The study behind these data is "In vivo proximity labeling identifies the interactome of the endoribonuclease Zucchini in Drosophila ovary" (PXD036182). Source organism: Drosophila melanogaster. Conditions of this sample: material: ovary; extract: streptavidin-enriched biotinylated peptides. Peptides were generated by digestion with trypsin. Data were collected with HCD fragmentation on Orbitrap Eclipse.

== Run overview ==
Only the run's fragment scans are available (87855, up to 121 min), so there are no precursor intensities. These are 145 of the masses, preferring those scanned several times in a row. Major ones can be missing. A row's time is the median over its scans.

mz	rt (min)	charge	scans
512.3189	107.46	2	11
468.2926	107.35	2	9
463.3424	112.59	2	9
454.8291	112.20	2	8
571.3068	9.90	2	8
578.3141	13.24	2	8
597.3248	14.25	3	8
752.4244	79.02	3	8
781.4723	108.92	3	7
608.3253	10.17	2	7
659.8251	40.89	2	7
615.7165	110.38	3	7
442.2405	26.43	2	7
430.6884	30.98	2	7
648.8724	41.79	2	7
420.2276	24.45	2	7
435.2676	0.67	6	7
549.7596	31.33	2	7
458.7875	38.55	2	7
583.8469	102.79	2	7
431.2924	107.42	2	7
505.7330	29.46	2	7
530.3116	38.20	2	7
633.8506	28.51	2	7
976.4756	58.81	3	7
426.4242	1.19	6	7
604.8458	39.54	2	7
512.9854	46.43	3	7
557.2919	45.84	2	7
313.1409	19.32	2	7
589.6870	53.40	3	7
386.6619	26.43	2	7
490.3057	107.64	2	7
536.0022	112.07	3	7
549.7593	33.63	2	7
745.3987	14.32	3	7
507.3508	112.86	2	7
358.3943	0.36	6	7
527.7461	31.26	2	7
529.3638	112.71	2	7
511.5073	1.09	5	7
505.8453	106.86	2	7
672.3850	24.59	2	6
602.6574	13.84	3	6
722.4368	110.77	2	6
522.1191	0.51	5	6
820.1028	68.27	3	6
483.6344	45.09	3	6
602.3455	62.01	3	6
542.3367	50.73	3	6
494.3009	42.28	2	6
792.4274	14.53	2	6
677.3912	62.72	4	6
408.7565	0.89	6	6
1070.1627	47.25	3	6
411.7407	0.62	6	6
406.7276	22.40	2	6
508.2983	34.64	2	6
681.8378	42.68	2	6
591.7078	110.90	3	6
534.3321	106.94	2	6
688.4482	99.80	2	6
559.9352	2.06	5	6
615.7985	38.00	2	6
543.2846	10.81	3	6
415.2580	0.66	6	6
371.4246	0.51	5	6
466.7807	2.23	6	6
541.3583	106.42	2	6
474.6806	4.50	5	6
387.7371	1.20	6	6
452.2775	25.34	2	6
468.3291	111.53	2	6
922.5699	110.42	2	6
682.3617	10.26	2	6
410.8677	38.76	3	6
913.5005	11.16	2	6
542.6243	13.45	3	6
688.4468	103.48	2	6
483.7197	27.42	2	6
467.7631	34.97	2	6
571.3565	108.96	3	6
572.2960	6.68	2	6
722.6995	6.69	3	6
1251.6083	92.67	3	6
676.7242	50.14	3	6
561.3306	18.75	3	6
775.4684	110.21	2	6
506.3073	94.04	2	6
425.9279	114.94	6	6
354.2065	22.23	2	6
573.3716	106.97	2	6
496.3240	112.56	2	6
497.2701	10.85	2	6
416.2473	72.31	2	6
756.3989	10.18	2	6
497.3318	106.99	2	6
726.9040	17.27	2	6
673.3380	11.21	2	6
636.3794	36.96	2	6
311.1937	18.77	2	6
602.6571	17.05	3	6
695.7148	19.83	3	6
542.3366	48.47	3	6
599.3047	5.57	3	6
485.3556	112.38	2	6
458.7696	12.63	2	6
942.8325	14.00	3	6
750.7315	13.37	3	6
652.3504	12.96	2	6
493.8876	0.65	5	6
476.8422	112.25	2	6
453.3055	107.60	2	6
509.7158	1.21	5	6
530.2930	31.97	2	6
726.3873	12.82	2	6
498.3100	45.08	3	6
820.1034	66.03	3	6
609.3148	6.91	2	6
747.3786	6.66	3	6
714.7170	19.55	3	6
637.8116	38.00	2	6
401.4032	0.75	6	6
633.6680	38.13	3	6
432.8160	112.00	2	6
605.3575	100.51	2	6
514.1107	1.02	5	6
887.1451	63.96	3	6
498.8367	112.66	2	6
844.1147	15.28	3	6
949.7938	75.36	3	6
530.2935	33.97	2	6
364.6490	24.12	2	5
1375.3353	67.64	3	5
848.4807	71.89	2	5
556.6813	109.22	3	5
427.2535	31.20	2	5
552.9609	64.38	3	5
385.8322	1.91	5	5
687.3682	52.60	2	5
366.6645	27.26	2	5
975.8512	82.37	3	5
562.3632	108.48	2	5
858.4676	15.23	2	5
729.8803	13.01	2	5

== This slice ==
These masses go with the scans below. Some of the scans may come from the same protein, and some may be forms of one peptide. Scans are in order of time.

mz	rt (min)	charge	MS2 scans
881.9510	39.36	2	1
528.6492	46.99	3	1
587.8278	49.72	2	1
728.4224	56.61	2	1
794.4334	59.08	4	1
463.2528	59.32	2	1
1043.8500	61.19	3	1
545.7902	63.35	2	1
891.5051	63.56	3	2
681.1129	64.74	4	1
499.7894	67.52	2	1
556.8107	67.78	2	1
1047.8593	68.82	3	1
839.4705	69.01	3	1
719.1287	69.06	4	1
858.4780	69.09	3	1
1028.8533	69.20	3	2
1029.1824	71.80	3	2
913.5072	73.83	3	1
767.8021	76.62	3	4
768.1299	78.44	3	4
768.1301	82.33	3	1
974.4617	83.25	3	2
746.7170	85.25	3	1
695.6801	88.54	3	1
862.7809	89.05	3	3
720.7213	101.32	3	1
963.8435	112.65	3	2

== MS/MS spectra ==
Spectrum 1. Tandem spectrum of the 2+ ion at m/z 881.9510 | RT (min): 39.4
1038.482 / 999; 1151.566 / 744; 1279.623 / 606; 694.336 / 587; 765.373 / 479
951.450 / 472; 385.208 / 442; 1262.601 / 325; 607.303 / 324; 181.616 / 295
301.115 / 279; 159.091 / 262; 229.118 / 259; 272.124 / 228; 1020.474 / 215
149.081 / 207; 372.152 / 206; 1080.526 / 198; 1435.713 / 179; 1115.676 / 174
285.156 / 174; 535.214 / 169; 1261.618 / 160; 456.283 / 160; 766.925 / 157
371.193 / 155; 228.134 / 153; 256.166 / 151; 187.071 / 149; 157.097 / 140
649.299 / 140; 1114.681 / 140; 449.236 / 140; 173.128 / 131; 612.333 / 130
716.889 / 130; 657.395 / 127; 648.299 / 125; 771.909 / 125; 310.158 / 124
Putative IDs:
1. LDVGVQLSWASGTSNTK (confidence 0.99)
Annotated peaks:
m/z 157.097: internal VG
m/z 159.091: W immonium
m/z 228.134: internal VQ
m/z 229.118: b2
m/z 256.166: internal VGV
m/z 272.124: internal DVG
m/z 285.156: internal GVQ
m/z 371.193: internal DVGV
m/z 385.208: b4
m/z 449.236: y4
m/z 607.303: y6
m/z 612.333: b6
m/z 694.336: y7
m/z 765.373: y8
m/z 951.450: y9
m/z 1020.474: y10-18
m/z 1038.482: y10
m/z 1151.566: y11
m/z 1261.618: y12-18
m/z 1262.601: y12-17
m/z 1279.623: y12
m/z 1435.713: y14

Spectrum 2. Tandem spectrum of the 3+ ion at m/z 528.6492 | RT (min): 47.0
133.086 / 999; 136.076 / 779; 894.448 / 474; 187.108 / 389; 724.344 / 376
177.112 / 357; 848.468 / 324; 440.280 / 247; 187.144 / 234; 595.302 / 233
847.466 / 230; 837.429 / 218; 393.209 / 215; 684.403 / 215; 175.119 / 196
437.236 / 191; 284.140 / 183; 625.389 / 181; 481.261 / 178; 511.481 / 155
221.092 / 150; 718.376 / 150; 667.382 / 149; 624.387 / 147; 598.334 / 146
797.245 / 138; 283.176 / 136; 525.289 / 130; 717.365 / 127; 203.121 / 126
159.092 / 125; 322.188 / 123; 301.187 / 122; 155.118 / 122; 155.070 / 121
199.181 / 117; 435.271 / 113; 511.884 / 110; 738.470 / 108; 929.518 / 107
Putative IDs:
1. KVLPWIYANVVGPK (confidence 0.90)
Annotated peaks:
m/z 136.076: Y immonium
m/z 159.092: W immonium
m/z 283.176: y3-18
m/z 301.187: y3
m/z 624.387: b5
m/z 667.382: y7-17
m/z 684.403: y7
m/z 847.466: y8

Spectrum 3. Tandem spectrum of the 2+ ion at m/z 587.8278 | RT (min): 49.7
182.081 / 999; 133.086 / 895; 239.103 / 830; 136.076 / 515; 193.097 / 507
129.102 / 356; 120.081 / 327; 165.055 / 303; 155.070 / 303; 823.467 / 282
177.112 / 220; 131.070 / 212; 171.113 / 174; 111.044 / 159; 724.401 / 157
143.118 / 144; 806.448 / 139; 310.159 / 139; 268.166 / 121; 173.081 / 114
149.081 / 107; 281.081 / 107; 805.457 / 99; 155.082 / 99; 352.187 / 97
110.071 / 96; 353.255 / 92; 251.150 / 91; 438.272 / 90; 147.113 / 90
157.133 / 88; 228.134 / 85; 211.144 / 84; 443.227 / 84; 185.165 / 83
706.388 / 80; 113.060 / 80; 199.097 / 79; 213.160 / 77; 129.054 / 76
Putative IDs:
1. GPLINASAVLGY (confidence 0.99)
Annotated peaks:
m/z 136.076: Y immonium
m/z 155.082: b2
m/z 182.081: y1
m/z 239.103: y2
m/z 268.166: b3
m/z 352.187: y3
m/z 438.272: internal PLIN
m/z 706.388: b8-18
m/z 724.401: b8
m/z 805.457: b9-18
m/z 806.448: b9-17
m/z 823.467: b9

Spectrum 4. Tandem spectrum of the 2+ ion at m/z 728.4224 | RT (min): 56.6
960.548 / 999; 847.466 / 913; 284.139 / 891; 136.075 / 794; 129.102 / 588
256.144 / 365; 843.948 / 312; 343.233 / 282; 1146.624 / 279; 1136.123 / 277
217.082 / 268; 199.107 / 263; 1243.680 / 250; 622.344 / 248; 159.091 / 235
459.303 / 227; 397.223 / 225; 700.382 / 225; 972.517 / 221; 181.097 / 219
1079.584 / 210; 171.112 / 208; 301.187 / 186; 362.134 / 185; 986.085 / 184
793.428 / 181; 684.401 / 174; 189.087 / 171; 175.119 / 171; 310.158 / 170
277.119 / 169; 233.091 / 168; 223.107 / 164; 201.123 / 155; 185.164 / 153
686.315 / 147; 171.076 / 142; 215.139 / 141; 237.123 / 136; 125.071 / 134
Against scan 2, this peptide measures about 128.10 Da lighter. The peaks in common include that scan's y3, y7 and y8.
Putative IDs:
1. VLPWIYANVVGPK (confidence 0.99)
Annotated peaks:
m/z 129.102: y1-18
m/z 136.075: Y immonium
m/z 159.091: W immonium
m/z 185.164: a2
m/z 301.187: y3
m/z 397.223: internal LPW
m/z 622.344: y11(2+)
m/z 684.401: y7
m/z 847.466: y8
m/z 960.548: y9
m/z 1146.624: y10
m/z 1243.680: y11

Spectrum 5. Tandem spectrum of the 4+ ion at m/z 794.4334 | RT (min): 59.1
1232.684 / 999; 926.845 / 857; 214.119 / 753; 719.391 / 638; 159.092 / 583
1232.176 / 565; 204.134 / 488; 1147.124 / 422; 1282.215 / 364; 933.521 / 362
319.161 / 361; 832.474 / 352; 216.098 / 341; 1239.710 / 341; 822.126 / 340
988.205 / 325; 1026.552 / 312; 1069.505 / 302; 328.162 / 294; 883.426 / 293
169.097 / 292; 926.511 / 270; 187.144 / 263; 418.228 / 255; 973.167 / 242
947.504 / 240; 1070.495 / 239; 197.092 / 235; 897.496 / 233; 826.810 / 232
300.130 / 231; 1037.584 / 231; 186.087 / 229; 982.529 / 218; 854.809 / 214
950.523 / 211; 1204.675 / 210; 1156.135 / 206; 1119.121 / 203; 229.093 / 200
Putative IDs:
1. VNNASQVGLGYQQKLRDGVTLTLSTLVDGK (confidence 0.90)
Annotated peaks:
m/z 197.092: b2-17
m/z 204.134: y2
m/z 214.119: b2
m/z 300.130: internal NNA
m/z 319.161: y3
m/z 328.162: b3
m/z 418.228: y4
m/z 719.391: y7
m/z 832.474: y8
m/z 933.521: y9

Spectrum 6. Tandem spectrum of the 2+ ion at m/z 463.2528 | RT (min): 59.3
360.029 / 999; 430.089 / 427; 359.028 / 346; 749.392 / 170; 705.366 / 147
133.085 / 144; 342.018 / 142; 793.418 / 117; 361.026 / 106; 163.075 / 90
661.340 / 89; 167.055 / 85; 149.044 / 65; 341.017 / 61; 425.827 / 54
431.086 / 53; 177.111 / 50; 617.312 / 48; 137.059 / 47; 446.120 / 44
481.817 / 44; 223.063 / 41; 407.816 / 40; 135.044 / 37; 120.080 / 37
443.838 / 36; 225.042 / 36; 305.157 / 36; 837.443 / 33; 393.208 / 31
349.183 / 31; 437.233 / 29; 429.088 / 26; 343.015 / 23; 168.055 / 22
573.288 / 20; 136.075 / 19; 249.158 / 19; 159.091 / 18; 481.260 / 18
Putative IDs: not identified

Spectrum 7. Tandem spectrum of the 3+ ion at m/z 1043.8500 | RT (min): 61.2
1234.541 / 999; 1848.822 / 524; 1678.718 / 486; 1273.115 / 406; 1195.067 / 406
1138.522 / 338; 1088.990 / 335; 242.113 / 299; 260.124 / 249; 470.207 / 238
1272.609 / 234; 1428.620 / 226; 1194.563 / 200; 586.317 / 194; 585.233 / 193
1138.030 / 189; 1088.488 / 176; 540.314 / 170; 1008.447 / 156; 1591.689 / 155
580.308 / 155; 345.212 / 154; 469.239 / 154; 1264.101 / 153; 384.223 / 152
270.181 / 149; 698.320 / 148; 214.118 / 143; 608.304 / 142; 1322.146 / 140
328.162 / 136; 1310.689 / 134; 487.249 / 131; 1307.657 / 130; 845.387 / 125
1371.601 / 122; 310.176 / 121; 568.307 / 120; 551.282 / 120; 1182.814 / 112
Putative IDs:
1. TTGLNVGVLVNNVGISYGHPEYFLDC[Carbamidomethyl]YK (confidence 0.99)
Annotated peaks:
m/z 214.118: internal NV
m/z 242.113: b3-18
m/z 260.124: b3
m/z 270.181: internal GVL
m/z 310.176: y2
m/z 328.162: internal VNN
m/z 384.223: internal GLNV
m/z 469.239: b5-18
m/z 470.207: y3
m/z 487.249: b5
m/z 568.307: b6-18
m/z 585.233: y4
m/z 586.317: b6
m/z 698.320: y5
m/z 845.387: y6
m/z 1008.447: y7
m/z 1088.488: y18(2+)
m/z 1088.990: y18(2+)+i
m/z 1138.030: y19(2+)
m/z 1138.522: y19(2+)+i
m/z 1194.563: y20(2+)
m/z 1195.067: y20(2+)+i
m/z 1234.541: y9
m/z 1264.101: y22-17(2+)
m/z 1272.609: y22(2+)
m/z 1273.115: y22(2+)+i
m/z 1322.146: y23(2+)
m/z 1371.601: y10
m/z 1428.620: y11
m/z 1591.689: y12
m/z 1678.718: y13
m/z 1848.822: y15

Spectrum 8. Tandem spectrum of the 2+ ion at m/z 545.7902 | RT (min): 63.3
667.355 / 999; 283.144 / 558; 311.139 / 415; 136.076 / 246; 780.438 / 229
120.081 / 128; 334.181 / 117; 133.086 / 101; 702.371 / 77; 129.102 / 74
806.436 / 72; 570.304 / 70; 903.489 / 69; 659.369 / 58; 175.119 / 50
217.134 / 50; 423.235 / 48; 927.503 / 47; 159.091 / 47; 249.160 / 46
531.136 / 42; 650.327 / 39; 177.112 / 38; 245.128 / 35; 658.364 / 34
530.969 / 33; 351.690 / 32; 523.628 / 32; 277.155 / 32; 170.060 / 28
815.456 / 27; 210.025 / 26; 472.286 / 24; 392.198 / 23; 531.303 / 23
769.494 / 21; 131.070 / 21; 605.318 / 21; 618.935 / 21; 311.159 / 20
Putative IDs:
1. YFIPFFTR (confidence 0.99)
Annotated peaks:
m/z 120.081: F immonium
m/z 136.076: Y immonium
m/z 175.119: y1
m/z 217.134: internal PF-28
m/z 245.128: internal PF
m/z 283.144: a2
m/z 311.139: b2
m/z 334.181: y5(2+)
m/z 392.198: internal PFF
m/z 423.235: y3
m/z 570.304: y4
m/z 650.327: b5-18
m/z 667.355: y5
m/z 780.438: y6
m/z 927.503: y7

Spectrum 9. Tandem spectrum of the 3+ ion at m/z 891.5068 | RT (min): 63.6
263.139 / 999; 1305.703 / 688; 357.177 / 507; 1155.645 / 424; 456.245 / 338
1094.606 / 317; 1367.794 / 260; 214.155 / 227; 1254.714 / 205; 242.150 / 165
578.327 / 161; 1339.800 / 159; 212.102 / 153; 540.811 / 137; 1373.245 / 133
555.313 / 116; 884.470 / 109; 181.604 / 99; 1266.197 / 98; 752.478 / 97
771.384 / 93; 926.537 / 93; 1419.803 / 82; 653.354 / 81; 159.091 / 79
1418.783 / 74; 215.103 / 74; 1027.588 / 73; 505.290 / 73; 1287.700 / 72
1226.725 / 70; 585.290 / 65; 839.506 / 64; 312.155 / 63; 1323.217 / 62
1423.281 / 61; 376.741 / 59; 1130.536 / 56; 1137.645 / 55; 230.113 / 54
Putative IDs:
1. RGVIINVSSTAGVIPNPLLSVYSSTK (confidence 0.90)
Annotated peaks:
m/z 159.091: y3-18(2+)
m/z 212.102: internal PN
m/z 230.113: internal TAG
m/z 263.139: internal VY
m/z 376.741: b7(2+)
m/z 505.290: b10-18(2+)
m/z 540.811: b11-18(2+)
m/z 578.327: b12(2+)
m/z 585.290: y5
m/z 653.354: y12(2+)
m/z 752.478: b7
m/z 771.384: y7
m/z 839.506: b8
m/z 884.470: y8
m/z 926.537: b9
m/z 1027.588: b10
m/z 1094.606: y10
m/z 1137.645: b12-18
m/z 1155.645: b12
m/z 1226.725: a13
m/z 1254.714: b13
m/z 1287.700: y12-18
m/z 1305.703: y12
m/z 1339.800: a14
m/z 1367.794: b14
m/z 1418.783: y13

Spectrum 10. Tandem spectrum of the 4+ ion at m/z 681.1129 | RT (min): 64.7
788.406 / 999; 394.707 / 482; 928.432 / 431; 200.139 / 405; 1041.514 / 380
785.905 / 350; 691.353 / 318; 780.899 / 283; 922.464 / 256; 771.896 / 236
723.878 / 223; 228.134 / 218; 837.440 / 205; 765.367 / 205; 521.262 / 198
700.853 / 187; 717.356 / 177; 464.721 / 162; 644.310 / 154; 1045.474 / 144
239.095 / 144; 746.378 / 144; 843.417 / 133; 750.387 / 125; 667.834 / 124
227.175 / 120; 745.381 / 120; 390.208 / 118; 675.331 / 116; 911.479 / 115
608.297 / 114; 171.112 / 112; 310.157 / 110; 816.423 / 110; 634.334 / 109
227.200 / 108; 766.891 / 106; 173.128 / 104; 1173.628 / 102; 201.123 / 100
Putative IDs:
1. NIVAANIHSVTHMTALFLPGMISQR (confidence 0.90)
Annotated peaks:
m/z 171.112: internal VA
m/z 173.128: internal VT-28
m/z 200.139: a2
m/z 201.123: internal VT
m/z 228.134: b2
m/z 390.208: y3
m/z 394.707: y7(2+)
m/z 634.334: y5
m/z 691.353: y6
m/z 723.878: y13-18(2+)
m/z 745.381: b14(2+)
m/z 771.896: b15-18(2+)
m/z 780.899: b15(2+)
m/z 788.406: y7
m/z 837.440: b16(2+)

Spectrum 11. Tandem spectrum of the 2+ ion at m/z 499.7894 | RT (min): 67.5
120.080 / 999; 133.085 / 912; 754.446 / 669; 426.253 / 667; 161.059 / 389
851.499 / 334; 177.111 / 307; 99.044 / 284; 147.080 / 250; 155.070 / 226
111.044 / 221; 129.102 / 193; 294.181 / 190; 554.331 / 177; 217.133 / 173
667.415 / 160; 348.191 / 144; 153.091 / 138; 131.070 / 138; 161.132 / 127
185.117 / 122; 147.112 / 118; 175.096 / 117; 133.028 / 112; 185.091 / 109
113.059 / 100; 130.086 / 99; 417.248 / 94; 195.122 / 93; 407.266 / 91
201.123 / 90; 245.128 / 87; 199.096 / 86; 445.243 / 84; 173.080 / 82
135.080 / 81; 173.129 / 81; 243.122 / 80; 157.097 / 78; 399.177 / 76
Putative IDs:
1. FPSIFLFK (confidence 0.99)
Annotated peaks:
m/z 120.080: F immonium
m/z 129.102: y1-18
m/z 130.086: y1-17
m/z 147.112: y1
m/z 157.097: internal PS-28
m/z 173.129: internal SI-28
m/z 185.091: internal PS
m/z 201.123: internal SI
m/z 217.133: a2
m/z 245.128: b2
m/z 294.181: y2
m/z 348.191: internal SIF
m/z 407.266: y3
m/z 417.248: y7-18(2+)
m/z 426.253: y7(2+)
m/z 445.243: b4
m/z 554.331: y4
m/z 667.415: y5
m/z 754.446: y6
m/z 851.499: y7

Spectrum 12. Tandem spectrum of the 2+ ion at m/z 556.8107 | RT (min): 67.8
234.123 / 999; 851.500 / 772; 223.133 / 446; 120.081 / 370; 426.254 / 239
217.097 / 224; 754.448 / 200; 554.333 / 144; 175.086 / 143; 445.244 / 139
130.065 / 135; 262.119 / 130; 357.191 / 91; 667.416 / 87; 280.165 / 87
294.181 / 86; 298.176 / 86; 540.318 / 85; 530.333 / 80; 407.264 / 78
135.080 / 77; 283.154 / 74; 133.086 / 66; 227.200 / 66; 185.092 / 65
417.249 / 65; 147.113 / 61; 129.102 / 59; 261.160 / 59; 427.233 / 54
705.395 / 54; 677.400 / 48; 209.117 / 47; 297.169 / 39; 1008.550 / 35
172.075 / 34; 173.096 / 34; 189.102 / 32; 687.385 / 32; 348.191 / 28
Compared with scan 11, the neutral mass is about 114.04 Da heavier. Recurring here: that scan's y1, y2, y3, y4, y5, y6, y7 and y7(2+).
Putative IDs:
1. NFPSIFLFK (confidence 0.99)
Annotated peaks:
m/z 120.081: F immonium
m/z 129.102: y1-18
m/z 147.113: y1
m/z 185.092: internal PS
m/z 234.123: a2
m/z 261.160: internal IF
m/z 262.119: b2
m/z 280.165: internal PSI-18
m/z 294.181: y2
m/z 298.176: internal PSI
m/z 348.191: internal SIF
m/z 407.264: y3
m/z 417.249: y7-18(2+)
m/z 426.254: y7(2+)
m/z 445.244: internal FPSI
m/z 554.333: y4
m/z 667.416: y5
m/z 705.395: internal PSIFLF
m/z 754.448: y6
m/z 851.500: y7

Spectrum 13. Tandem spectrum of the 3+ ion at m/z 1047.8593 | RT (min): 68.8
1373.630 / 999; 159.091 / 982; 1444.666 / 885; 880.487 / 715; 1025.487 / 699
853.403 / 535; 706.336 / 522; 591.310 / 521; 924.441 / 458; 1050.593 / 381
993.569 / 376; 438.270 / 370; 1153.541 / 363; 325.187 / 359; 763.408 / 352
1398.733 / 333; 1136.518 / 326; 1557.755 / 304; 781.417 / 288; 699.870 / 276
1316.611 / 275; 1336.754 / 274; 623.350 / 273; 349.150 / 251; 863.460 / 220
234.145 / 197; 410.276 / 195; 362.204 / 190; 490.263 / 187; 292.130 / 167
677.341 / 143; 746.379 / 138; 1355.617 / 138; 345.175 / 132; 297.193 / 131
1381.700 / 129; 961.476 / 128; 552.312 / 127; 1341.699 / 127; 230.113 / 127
Putative IDs:
1. [Carbamidomethyl]-GPLINASAVLGYQGWLAGYQTAFDTQQSK (confidence 0.70)
2. other (confidence 0.30)
Annotated peaks:
m/z 159.091: W immonium
m/z 230.113: internal QT
m/z 234.145: y2
m/z 292.130: internal YQ
m/z 297.193: a3
m/z 325.187: b3
m/z 345.175: y3-17
m/z 349.150: internal GYQ
m/z 362.204: y3
m/z 410.276: a4
m/z 438.270: b4
m/z 490.263: y4
m/z 552.312: b5
m/z 591.310: y5
m/z 623.350: b6
m/z 706.336: y6
m/z 763.408: b8-18
m/z 781.417: b8
m/z 853.403: y7
m/z 863.460: b9-17
m/z 880.487: b9
m/z 924.441: y8
m/z 993.569: b10
m/z 1025.487: y9
m/z 1050.593: b11
m/z 1136.518: y10-17
m/z 1153.541: y10
m/z 1316.611: y11
m/z 1355.617: y12-18
m/z 1373.630: y12
m/z 1381.700: b14-17
m/z 1398.733: b14
m/z 1444.666: y13
m/z 1557.755: y14

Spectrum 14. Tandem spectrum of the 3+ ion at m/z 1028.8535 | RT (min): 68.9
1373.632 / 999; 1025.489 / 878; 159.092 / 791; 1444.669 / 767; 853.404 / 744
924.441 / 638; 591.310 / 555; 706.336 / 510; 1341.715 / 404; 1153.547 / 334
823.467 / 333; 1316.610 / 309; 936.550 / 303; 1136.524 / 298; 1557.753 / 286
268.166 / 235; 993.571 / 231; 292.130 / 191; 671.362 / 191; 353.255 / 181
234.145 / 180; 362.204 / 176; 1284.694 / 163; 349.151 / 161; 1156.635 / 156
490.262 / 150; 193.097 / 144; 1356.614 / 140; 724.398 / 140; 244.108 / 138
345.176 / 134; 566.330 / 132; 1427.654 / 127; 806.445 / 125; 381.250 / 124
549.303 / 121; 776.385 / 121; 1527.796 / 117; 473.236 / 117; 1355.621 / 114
Against scan 3, this peptide measures about 1909.90 Da heavier. The peaks in common include that scan's b3, b8 and b9.
Putative IDs:
1. GPLINASAVLGYQGWLAGYQTAFDTQQSK (confidence 0.99)
Annotated peaks:
m/z 159.092: W immonium
m/z 234.145: y2
m/z 244.108: internal GW
m/z 268.166: b3
m/z 292.130: internal YQ
m/z 345.176: y3-17
m/z 349.151: internal GYQ
m/z 353.255: a4
m/z 362.204: y3
m/z 381.250: b4
m/z 473.236: y4-17
m/z 490.262: y4
m/z 549.303: b6-17
m/z 566.330: b6
m/z 591.310: y5
m/z 706.336: y6
m/z 724.398: b8
m/z 806.445: b9-17
m/z 823.467: b9
m/z 853.404: y7
m/z 924.441: y8
m/z 936.550: b10
m/z 993.571: b11
m/z 1025.489: y9
m/z 1136.524: y10-17
m/z 1153.547: y10
m/z 1156.635: b12
m/z 1284.694: b13
m/z 1316.610: y11
m/z 1341.715: b14
m/z 1355.621: y12-18
m/z 1356.614: y12-17
m/z 1373.632: y12
m/z 1427.654: y13-17
m/z 1444.669: y13
m/z 1527.796: b15
m/z 1557.753: y14

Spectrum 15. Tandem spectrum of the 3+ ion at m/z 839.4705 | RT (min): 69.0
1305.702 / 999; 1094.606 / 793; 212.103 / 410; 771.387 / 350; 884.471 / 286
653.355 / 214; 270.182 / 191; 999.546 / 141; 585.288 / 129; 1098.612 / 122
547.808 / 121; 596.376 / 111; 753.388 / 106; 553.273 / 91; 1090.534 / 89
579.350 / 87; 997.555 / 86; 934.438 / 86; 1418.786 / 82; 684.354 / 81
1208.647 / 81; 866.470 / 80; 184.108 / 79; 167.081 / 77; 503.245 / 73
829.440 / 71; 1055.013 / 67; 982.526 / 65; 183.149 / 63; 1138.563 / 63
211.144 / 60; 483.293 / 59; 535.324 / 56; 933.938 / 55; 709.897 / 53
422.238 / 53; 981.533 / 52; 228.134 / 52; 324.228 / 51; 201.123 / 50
Compared with scan 9, this peptide measures about 156.11 Da lighter. Shared peaks include that scan's y5, y7, y8, y10, y12, y12(2+) and y13. Shifted by that mass: that scan's b7 to 596.376 (b6 here), b12 to 999.546 (b11 here), b13 to 1098.612 (b12 here).
Putative IDs:
1. GVIINVSSTAGVIPNPLLSVYSSTK (confidence 0.99)
Annotated peaks:
m/z 183.149: internal IP-28
m/z 184.108: internal PN-28
m/z 201.123: internal LS
m/z 211.144: internal IP
m/z 212.103: internal PN
m/z 228.134: internal IN
m/z 270.182: b3
m/z 324.228: internal PLL
m/z 422.238: internal IPNP
m/z 535.324: internal PNPLL
m/z 547.808: y10(2+)
m/z 579.350: b6-17
m/z 585.288: y5
m/z 596.376: b6
m/z 653.355: y12(2+)
m/z 684.354: y6
m/z 709.897: y13(2+)
m/z 771.387: y7
m/z 884.471: y8
m/z 981.533: b11-18
m/z 982.526: b11-17
m/z 997.555: y9
m/z 999.546: b11
m/z 1094.606: y10
m/z 1098.612: b12
m/z 1208.647: y11
m/z 1305.702: y12
m/z 1418.786: y13

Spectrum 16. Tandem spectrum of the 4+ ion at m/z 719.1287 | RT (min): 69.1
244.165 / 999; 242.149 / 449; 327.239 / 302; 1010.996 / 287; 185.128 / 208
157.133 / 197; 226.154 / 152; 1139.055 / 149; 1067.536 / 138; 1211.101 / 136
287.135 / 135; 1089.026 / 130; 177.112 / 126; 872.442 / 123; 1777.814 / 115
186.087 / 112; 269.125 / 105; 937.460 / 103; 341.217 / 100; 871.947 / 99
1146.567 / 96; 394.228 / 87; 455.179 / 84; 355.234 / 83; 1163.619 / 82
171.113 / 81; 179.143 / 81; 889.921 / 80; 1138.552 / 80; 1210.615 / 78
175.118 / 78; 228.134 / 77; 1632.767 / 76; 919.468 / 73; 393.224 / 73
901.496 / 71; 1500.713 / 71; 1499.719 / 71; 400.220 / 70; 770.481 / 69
Putative IDs:
1. LAGIVGASAIFMGAYC[Carbamidomethyl]KYVLKDVSDPK (confidence 0.90)
Annotated peaks:
m/z 157.133: a2
m/z 171.113: internal GI
m/z 185.128: b2
m/z 226.154: y2-18
m/z 228.134: internal VGA
m/z 242.149: b3
m/z 244.165: y2
m/z 287.135: internal GASA
m/z 327.239: a4
m/z 341.217: internal AGIV
m/z 355.234: b4
m/z 871.947: y15(2+)
m/z 872.442: y15(2+)+i
m/z 901.496: y8
m/z 937.460: b18(2+)
m/z 1010.996: y17(2+)
m/z 1067.536: y18(2+)
m/z 1146.567: y20(2+)
m/z 1163.619: y10

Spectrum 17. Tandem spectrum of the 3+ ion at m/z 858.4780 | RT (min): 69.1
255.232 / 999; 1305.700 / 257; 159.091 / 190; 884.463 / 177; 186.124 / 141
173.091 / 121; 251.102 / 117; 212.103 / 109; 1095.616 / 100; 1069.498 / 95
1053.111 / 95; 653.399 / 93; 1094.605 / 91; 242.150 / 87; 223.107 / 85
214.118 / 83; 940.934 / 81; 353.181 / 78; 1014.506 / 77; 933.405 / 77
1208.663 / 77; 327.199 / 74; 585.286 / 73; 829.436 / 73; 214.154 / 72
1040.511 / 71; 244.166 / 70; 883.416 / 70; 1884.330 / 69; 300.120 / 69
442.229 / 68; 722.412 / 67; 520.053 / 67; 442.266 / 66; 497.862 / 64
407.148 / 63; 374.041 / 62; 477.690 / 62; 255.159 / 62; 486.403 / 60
Putative IDs:
1. [Carbamidomethyl]-GVIINVSSTAGVIPNPLLSVYSSTK (confidence 0.40)
2. other (confidence 0.60)
Annotated peaks:
m/z 186.124: a2
m/z 214.118: b2
m/z 327.199: b3
m/z 585.286: y5
m/z 653.399: b6
m/z 722.412: b7-18
m/z 884.463: y8
m/z 1094.605: y10
m/z 1095.616: y10+i
m/z 1208.663: y11
m/z 1305.700: y12

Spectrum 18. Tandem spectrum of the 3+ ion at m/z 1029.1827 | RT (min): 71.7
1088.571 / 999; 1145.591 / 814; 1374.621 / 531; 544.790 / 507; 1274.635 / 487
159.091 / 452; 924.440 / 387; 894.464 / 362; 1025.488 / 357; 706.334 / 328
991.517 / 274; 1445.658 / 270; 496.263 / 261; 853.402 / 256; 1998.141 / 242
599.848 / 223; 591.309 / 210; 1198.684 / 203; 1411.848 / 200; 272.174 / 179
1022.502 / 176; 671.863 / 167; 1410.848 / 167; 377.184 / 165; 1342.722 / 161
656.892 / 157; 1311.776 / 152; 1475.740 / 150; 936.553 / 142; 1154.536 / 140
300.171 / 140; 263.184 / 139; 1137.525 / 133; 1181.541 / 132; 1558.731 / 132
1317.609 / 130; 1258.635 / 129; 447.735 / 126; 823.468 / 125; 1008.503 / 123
Compared with scan 14, this peptide measures about 0.99 Da heavier. The peaks in common include that scan's b9, b10, y5, y6, y7, y8 and y9. Moved by the same mass: scan 14's y10 to 1154.536, y11 to 1317.609, y12 to 1374.621, y13 to 1445.658, y14 to 1558.731.
Putative IDs:
1. GPLINASAVLGYQGWLAGYQ[Deamidated]TAFDTQQSK (confidence 0.90)
Annotated peaks:
m/z 159.091: W immonium
m/z 591.309: y5
m/z 706.334: y6
m/z 823.468: b9
m/z 853.402: y7
m/z 924.440: y8
m/z 936.553: b10
m/z 1025.488: y9
m/z 1154.536: y10
m/z 1317.609: y11
m/z 1374.621: y12
m/z 1445.658: y13
m/z 1558.731: y14

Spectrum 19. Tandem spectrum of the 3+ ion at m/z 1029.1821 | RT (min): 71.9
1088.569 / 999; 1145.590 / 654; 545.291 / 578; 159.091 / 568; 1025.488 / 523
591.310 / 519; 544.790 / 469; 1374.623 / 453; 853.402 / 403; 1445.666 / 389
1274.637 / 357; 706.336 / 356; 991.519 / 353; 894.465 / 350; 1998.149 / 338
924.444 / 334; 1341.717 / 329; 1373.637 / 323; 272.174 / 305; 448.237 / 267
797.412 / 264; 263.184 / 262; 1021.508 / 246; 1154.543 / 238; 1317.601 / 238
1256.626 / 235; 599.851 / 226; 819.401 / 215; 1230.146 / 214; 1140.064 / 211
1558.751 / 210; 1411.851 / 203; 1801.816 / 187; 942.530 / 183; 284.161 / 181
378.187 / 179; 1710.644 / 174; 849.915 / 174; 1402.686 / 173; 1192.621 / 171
The same precursor as scan 18 and at about the same time. Recurring here: that scan's y7, y8, y9, y10, y11, y12, y13 and y14.
Putative IDs:
1. GPLINASAVLGYQGWLAGYQ[Deamidated]TAFDTQQSK (confidence 0.90)
Annotated peaks:
m/z 159.091: W immonium
m/z 591.310: y5
m/z 706.336: y6
m/z 853.402: y7
m/z 924.444: y8
m/z 1025.488: y9
m/z 1154.543: y10
m/z 1317.601: y11
m/z 1341.717: b14
m/z 1374.623: y12
m/z 1445.666: y13
m/z 1558.751: y14
m/z 1801.816: y16

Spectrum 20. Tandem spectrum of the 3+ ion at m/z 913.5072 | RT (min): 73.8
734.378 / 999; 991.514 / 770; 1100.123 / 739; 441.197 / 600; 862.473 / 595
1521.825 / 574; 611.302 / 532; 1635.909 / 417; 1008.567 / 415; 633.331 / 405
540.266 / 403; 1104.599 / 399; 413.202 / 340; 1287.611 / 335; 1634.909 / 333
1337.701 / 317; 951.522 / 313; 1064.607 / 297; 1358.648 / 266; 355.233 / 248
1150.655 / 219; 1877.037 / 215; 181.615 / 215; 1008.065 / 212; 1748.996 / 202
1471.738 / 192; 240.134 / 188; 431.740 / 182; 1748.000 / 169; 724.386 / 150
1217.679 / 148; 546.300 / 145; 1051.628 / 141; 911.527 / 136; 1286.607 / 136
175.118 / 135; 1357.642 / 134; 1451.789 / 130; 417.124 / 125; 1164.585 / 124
Putative IDs:
1. [Gln->pyro-Glu]-QTDLVALLAARSDLAIIEKTSSANVR (confidence 0.99)
Annotated peaks:
m/z 175.118: y1
m/z 413.202: a4
m/z 431.740: y8(2+)
m/z 441.197: b4
m/z 540.266: b5
m/z 546.300: y5
m/z 611.302: b6
m/z 633.331: y6
m/z 724.386: b7
m/z 734.378: y7
m/z 862.473: y8
m/z 951.522: y18(2+)
m/z 991.514: y9
m/z 1008.065: y19(2+)
m/z 1008.567: y19(2+)+i
m/z 1064.607: y20(2+)
m/z 1100.123: y21(2+)
m/z 1104.599: y10
m/z 1217.679: y11
m/z 1337.701: b13
m/z 1521.825: b15
m/z 1634.909: b16
m/z 1635.909: b16+i
m/z 1748.000: b17
m/z 1748.996: b17+i
m/z 1877.037: b18

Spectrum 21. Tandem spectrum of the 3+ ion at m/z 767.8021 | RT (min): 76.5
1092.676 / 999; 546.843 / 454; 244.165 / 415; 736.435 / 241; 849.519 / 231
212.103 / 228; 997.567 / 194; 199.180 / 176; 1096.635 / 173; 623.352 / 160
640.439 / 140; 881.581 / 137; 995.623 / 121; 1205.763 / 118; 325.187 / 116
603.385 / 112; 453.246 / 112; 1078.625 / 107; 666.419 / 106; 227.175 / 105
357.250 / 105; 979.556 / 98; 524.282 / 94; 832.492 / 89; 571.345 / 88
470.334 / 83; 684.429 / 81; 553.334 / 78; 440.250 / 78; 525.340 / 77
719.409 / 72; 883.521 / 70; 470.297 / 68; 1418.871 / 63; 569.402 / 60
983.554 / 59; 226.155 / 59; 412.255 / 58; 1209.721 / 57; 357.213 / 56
Putative IDs:
1. LLSGVTIAQGGVLPNIQAVLLPK (confidence 0.99)
Annotated peaks:
m/z 199.180: a2
m/z 212.103: internal PN
m/z 226.155: y2-18
m/z 227.175: b2
m/z 244.165: y2
m/z 325.187: internal LPN
m/z 357.213: internal LSGV
m/z 357.250: y3
m/z 412.255: internal IQAV
m/z 453.246: internal PNIQ
m/z 470.297: b5
m/z 470.334: y4
m/z 524.282: internal PNIQA
m/z 546.843: y10(2+)
m/z 553.334: b6-18
m/z 569.402: y5
m/z 571.345: b6
m/z 603.385: y11(2+)
m/z 623.352: internal PNIQAV
m/z 640.439: y6
m/z 666.419: b7-18
m/z 684.429: b7
m/z 881.581: y8
m/z 883.521: b9
m/z 979.556: b11-18
m/z 995.623: y9
m/z 997.567: b11
m/z 1078.625: b12-18
m/z 1092.676: y10
m/z 1096.635: b12
m/z 1205.763: y11
m/z 1209.721: b13
m/z 1418.871: y14

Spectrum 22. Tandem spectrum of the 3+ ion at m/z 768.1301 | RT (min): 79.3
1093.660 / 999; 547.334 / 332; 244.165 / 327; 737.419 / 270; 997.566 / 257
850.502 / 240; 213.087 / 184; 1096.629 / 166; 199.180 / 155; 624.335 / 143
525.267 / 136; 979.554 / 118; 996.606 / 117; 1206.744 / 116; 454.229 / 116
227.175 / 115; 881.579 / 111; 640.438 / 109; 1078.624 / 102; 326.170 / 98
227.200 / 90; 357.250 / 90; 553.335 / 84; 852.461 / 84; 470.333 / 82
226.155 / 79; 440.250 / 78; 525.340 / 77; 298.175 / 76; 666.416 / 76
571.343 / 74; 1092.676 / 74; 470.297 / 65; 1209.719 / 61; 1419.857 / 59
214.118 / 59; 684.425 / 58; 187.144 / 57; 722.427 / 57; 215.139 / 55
Against scan 21, this peptide measures about 0.98 Da heavier. Shared peaks include scan 21's b11, b12, b13, y2, y3, y4, y6 and y8. Moved by the same mass, divided by the ion's charge: scan 21's y9 to 996.606, y10 to 1093.660, y10(2+) to 547.334, y11 to 1206.744, y14 to 1419.857.
Putative IDs:
1. LLSGVTIAQGGVLPN[Deamidated]IQAVLLPK (confidence 0.95)
Annotated peaks:
m/z 187.144: internal TI-28
m/z 199.180: a2
m/z 213.087: internal PN[Deamidated]
m/z 214.118: internal GGV
m/z 215.139: internal TI
m/z 226.155: y2-18
m/z 227.175: b2
m/z 244.165: y2
m/z 326.170: internal LPN[Deamidated]
m/z 357.250: y3
m/z 454.229: internal PN[Deamidated]IQ
m/z 470.297: b5
m/z 470.333: y4
m/z 525.267: internal PN[Deamidated]IQA
m/z 547.334: y10(2+)
m/z 553.335: b6-18
m/z 571.343: b6
m/z 624.335: internal PN[Deamidated]IQAV
m/z 640.438: y6
m/z 666.416: b7-18
m/z 684.425: b7
m/z 881.579: y8
m/z 979.554: b11-18
m/z 996.606: y9
m/z 997.566: b11
m/z 1078.624: b12-18
m/z 1093.660: y10
m/z 1096.629: b12
m/z 1206.744: y11
m/z 1209.719: b13
m/z 1419.857: y14

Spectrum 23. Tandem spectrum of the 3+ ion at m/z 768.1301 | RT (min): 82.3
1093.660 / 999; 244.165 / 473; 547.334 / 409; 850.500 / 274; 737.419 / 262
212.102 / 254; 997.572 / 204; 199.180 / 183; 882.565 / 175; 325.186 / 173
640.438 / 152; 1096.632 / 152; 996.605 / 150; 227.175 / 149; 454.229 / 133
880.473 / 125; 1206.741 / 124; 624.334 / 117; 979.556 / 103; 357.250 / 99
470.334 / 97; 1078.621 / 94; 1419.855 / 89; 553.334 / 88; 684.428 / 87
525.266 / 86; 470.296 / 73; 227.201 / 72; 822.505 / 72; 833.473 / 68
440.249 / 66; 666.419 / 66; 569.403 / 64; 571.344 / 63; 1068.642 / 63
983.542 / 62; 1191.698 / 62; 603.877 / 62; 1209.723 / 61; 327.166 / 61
Same precursor as scan 22, but 3 min later. A modification may sit on another residue here, which would move the fragments between the two sites. Recurring here: scan 22's y3, y4, y6, y9, y10, y10(2+), y11 and y14.
Putative IDs:
1. LLSGVTIAQGGVLPNIQ[Deamidated]AVLLPK (confidence 0.95)
Annotated peaks:
m/z 199.180: a2
m/z 212.102: internal PN
m/z 227.175: b2
m/z 244.165: y2
m/z 325.186: internal LPN
m/z 357.250: y3
m/z 454.229: internal PNIQ[Deamidated]
m/z 470.296: b5
m/z 470.334: y4
m/z 525.266: internal PNIQ[Deamidated]A
m/z 547.334: y10(2+)
m/z 553.334: b6-18
m/z 569.403: y5
m/z 571.344: b6
m/z 603.877: y11(2+)
m/z 624.334: internal PNIQ[Deamidated]AV
m/z 640.438: y6
m/z 666.419: b7-18
m/z 684.428: b7
m/z 882.565: y8
m/z 979.556: b11-18
m/z 996.605: y9
m/z 997.572: b11
m/z 1068.642: a12
m/z 1078.621: b12-18
m/z 1093.660: y10
m/z 1096.632: b12
m/z 1191.698: b13-18
m/z 1206.741: y11
m/z 1209.723: b13
m/z 1419.855: y14

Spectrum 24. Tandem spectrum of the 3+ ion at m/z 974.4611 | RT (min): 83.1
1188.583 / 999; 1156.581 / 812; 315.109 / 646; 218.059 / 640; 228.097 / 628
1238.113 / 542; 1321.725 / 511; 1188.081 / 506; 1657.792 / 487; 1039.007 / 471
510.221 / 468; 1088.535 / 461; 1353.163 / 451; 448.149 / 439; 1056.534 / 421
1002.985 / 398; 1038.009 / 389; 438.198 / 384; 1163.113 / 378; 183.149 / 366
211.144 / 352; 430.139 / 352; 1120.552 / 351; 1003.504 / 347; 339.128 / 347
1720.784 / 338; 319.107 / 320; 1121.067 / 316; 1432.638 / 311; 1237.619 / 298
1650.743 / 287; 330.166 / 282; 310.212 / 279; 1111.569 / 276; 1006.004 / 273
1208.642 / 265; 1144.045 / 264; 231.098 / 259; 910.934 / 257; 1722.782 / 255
Putative IDs:
1. GC[Carbamidomethyl]TEVAQTAALVAAFFIC[Carbamidomethyl]RDMVSM[Oxidation]EK (confidence 0.90)
Annotated peaks:
m/z 218.059: b2
m/z 319.107: b3
m/z 330.166: internal TEV
m/z 430.139: b4-18
m/z 448.149: b4
m/z 510.221: y4
m/z 1006.004: y18-64(2+)
m/z 1038.009: y18(2+)
m/z 1056.534: y19-64(2+)
m/z 1088.535: y19(2+)
m/z 1144.045: y20-17(2+)
m/z 1188.081: y21(2+)
m/z 1188.583: y21(2+)+i
m/z 1237.619: y22(2+)
m/z 1238.113: y22(2+)+i
m/z 1720.784: y14

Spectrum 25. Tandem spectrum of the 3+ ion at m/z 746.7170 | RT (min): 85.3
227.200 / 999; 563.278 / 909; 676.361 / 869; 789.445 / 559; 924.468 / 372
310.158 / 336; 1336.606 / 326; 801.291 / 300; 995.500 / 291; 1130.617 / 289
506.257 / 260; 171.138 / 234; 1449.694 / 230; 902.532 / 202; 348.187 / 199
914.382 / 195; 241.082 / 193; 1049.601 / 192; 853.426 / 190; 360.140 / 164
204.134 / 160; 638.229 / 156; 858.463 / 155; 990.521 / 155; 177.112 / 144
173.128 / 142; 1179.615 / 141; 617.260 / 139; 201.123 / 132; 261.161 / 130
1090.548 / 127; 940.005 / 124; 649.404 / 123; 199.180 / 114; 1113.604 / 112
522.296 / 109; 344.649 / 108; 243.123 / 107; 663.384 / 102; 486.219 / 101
Putative IDs:
1. [Acetyl]-SETYDYLFKFLIIGSAGSGK (confidence 0.99)
Annotated peaks:
m/z 204.134: y2
m/z 241.082: b2-18
m/z 261.161: internal LF
m/z 348.187: y4
m/z 360.140: b3
m/z 506.257: y6
m/z 563.278: y7
m/z 638.229: b5
m/z 676.361: y8
m/z 789.445: y9
m/z 801.291: b6
m/z 858.463: y16(2+)
m/z 902.532: y10
m/z 914.382: b7
m/z 940.005: y17(2+)
m/z 990.521: y18(2+)
m/z 1049.601: y11
m/z 1336.606: b10
m/z 1449.694: b11

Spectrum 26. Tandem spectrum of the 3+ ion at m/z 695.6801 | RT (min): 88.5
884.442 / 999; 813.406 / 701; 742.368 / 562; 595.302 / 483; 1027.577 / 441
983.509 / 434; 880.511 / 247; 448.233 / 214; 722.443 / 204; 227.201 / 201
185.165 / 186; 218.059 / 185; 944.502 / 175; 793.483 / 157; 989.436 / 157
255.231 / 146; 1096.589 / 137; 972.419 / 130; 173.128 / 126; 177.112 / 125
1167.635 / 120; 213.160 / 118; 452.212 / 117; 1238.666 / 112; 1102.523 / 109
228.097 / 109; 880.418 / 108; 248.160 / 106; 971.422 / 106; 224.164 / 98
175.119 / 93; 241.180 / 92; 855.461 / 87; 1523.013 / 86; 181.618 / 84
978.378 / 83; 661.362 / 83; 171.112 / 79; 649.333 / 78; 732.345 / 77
Putative IDs:
1. GC[Carbamidomethyl]TEVAQTAALVAAFFIC[Carbamidomethyl]R (confidence 0.99)
Annotated peaks:
m/z 171.112: internal VA
m/z 175.119: y1
m/z 218.059: b2
m/z 448.233: y3
m/z 595.302: y4
m/z 661.362: y12-18(2+)
m/z 742.368: y5
m/z 813.406: y6
m/z 884.442: y7
m/z 971.422: b10-18
m/z 972.419: b10-18+i
m/z 983.509: y8
m/z 989.436: b10
m/z 1096.589: y9
m/z 1102.523: b11
m/z 1167.635: y10
m/z 1238.666: y11
Probable second peptide in the scan: IVTVSGTTNAIFSAFTLITK/3 at m/z 695.39, with b2 213.160, y2 248.160, y6 722.443, y7 793.483, y8 880.511, b10 944.502, y9 1027.577

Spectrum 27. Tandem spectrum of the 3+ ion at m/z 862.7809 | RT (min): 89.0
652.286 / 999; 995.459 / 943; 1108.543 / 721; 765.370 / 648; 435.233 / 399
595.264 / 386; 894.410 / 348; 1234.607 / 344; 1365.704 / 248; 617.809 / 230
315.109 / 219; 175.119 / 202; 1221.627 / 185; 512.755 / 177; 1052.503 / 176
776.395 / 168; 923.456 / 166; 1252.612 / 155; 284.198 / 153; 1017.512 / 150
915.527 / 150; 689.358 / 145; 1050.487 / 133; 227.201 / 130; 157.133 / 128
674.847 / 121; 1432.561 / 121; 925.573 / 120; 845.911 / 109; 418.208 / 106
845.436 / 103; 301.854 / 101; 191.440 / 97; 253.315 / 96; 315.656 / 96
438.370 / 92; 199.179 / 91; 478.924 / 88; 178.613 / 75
Putative IDs:
1. ALNKDFSFELSLLLTELGC[Carbamidomethyl]PYR (confidence 0.99)
Annotated peaks:
m/z 157.133: a2
m/z 175.119: y1
m/z 315.109: internal GC[Carbamidomethyl]P
m/z 418.208: y3-17
m/z 435.233: y3
m/z 595.264: y4
m/z 617.809: b11-18(2+)
m/z 652.286: y5
m/z 674.847: b12-17(2+)
m/z 689.358: b6
m/z 765.370: y6
m/z 776.395: b7
m/z 894.410: y7
m/z 923.456: b8
m/z 995.459: y8
m/z 1052.503: b9
m/z 1108.543: y9
m/z 1221.627: y10
m/z 1234.607: b11-18
m/z 1252.612: b11
m/z 1365.704: b12

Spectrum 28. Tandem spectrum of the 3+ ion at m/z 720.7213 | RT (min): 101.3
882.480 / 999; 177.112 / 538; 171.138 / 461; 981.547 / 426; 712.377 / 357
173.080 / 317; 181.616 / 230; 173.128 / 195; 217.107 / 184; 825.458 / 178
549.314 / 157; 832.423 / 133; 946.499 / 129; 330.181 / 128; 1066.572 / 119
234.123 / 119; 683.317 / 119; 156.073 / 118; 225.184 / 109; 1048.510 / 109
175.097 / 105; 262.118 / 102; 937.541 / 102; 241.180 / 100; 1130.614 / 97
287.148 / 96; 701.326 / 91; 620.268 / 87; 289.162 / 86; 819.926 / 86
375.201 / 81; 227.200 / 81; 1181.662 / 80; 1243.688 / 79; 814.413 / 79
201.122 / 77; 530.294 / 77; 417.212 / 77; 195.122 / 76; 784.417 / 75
Putative IDs:
1. VC[Carbamidomethyl]ATTSVLFSLVGLYFLNR (confidence 0.99)
Annotated peaks:
m/z 173.128: internal SL-28
m/z 201.122: internal SL
m/z 289.162: y2
m/z 375.201: internal FLN
m/z 549.314: y4
m/z 620.268: b6
m/z 701.326: b7-18
m/z 712.377: y5
m/z 814.413: b8-18
m/z 825.458: y6
m/z 832.423: b8
m/z 882.480: y7
m/z 981.547: y8
m/z 1048.510: b10-18
m/z 1181.662: y10

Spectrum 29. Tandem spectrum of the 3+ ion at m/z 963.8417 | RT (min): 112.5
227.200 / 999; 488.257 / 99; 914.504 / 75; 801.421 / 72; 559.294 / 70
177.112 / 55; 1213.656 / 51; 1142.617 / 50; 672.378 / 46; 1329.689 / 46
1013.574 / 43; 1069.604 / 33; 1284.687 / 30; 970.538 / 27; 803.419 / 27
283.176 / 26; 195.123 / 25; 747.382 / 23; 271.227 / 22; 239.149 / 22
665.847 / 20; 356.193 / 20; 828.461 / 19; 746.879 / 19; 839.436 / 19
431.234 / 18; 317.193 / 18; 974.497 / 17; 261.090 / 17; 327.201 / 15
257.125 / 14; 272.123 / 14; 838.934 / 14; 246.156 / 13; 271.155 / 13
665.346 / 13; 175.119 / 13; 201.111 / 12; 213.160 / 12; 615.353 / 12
Putative IDs:
1. VGAGAPVYLAAVMEYLAAEVLELAGNAAR (confidence 0.99)
Annotated peaks:
m/z 175.119: y1
m/z 246.156: y2
m/z 257.125: internal NAA
m/z 272.123: internal AAE
m/z 317.193: y3
m/z 356.193: b5
m/z 431.234: y4
m/z 488.257: y5
m/z 559.294: y6
m/z 615.353: internal PVYLAA
m/z 672.378: y7
m/z 801.421: y8
m/z 828.461: b9
m/z 914.504: y9
m/z 970.538: b11
m/z 1013.574: y10
m/z 1069.604: b12
m/z 1142.617: y11
m/z 1213.656: y12
m/z 1284.687: y13
m/z 1329.689: b14

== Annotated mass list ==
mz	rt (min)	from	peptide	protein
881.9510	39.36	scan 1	LDVGVQLSWASGTSNTK	porin
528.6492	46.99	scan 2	KVLPWIYANVVGPK	spidey
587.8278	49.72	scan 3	GPLINASAVLGY	porin
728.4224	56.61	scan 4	VLPWIYANVVGPK	spidey
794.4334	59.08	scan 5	VNNASQVGLGYQQKLRDGVTLTLSTLVDGK	porin
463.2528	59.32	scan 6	unassigned	-
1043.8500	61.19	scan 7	TTGLNVGVLVNNVGISYGHPEYFLDC[Carbamidomethyl]YK	spidey
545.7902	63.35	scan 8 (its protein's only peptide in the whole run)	YFIPFFTR	Nhe1 (rests on one peptide)
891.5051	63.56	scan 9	RGVIINVSSTAGVIPNPLLSVYSSTK	spidey
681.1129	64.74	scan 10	NIVAANIHSVTHMTALFLPGMISQR	spidey
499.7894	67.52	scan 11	FPSIFLFK	wbl
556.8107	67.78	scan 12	NFPSIFLFK	wbl
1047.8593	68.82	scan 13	[Carbamidomethyl]-GPLINASAVLGYQGWLAGYQTAFDTQQSK (uncertain)	porin, if the peptide is right
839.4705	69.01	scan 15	GVIINVSSTAGVIPNPLLSVYSSTK	spidey
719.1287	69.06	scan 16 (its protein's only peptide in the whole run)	LAGIVGASAIFMGAYC[Carbamidomethyl]KYVLKDVSDPK	Khkl1 (rests on one peptide)
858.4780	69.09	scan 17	[Carbamidomethyl]-GVIINVSSTAGVIPNPLLSVYSSTK (only a guess)	spidey, if the peptide is right
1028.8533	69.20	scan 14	GPLINASAVLGYQGWLAGYQTAFDTQQSK	porin
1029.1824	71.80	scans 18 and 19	GPLINASAVLGYQGWLAGYQ[Deamidated]TAFDTQQSK	porin
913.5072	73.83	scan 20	[Gln->pyro-Glu]-QTDLVALLAARSDLAIIEKTSSANVR	SD08037p (Q960C1)
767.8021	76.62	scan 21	LLSGVTIAQGGVLPNIQAVLLPK	His2A
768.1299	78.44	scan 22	LLSGVTIAQGGVLPN[Deamidated]IQAVLLPK	His2A
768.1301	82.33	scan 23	LLSGVTIAQGGVLPNIQ[Deamidated]AVLLPK	His2A
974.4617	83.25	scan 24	GC[Carbamidomethyl]TEVAQTAALVAAFFIC[Carbamidomethyl]RDMVSM[Oxidation]EK	RfC3
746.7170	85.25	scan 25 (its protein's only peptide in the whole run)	[Acetyl]-SETYDYLFKFLIIGSAGSGK	Rab4-RB (rests on one peptide)
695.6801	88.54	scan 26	GC[Carbamidomethyl]TEVAQTAALVAAFFIC[Carbamidomethyl]R	RfC3
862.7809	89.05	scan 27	ALNKDFSFELSLLLTELGC[Carbamidomethyl]PYR	SD08037p (Q960C1)
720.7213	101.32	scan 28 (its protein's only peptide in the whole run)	VC[Carbamidomethyl]ATTSVLFSLVGLYFLNR	CG31460 (rests on one peptide)
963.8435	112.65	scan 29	VGAGAPVYLAAVMEYLAAEVLELAGNAAR	His2A

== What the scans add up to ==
- Scans 1, 3, 5, 14, 18 and 19: 4 peptides of Voltage-dependent anion-selective channel (porin, Q94920). These scans cover residues 134-162, 201-217 and 236-265 of its 282 residues. Scan 13 may belong here too.
- Scans 2, 4, 7, 9, 10 and 15: 6 peptides of RH59310p (spidey, Q9W3N1). These scans cover residues 27-40, 125-152 and 160-210 of its 321 residues. Scan 17 may belong here too.
- Scans 11 and 12: 2 peptides of Protein windbeutel (wbl, O44342). These scans cover residues 104-112 of its 257 residues.
- Scans 20 and 27: 2 peptides of SD08037p (CG5913, Q960C1). These scans cover residues 66-87 and 266-291 of its 455 residues.
- Scans 21, 22, 23 and 29: 2 peptides of Histone H2A (His2A, P84051). These scans cover residues 43-71 and 96-118 of its 124 residues.
- Scans 24 and 26: 2 peptides of Activator 1 subunit 5 (RfC3, Q9VKW3). These scans cover residues 307-332 of its 332 residues.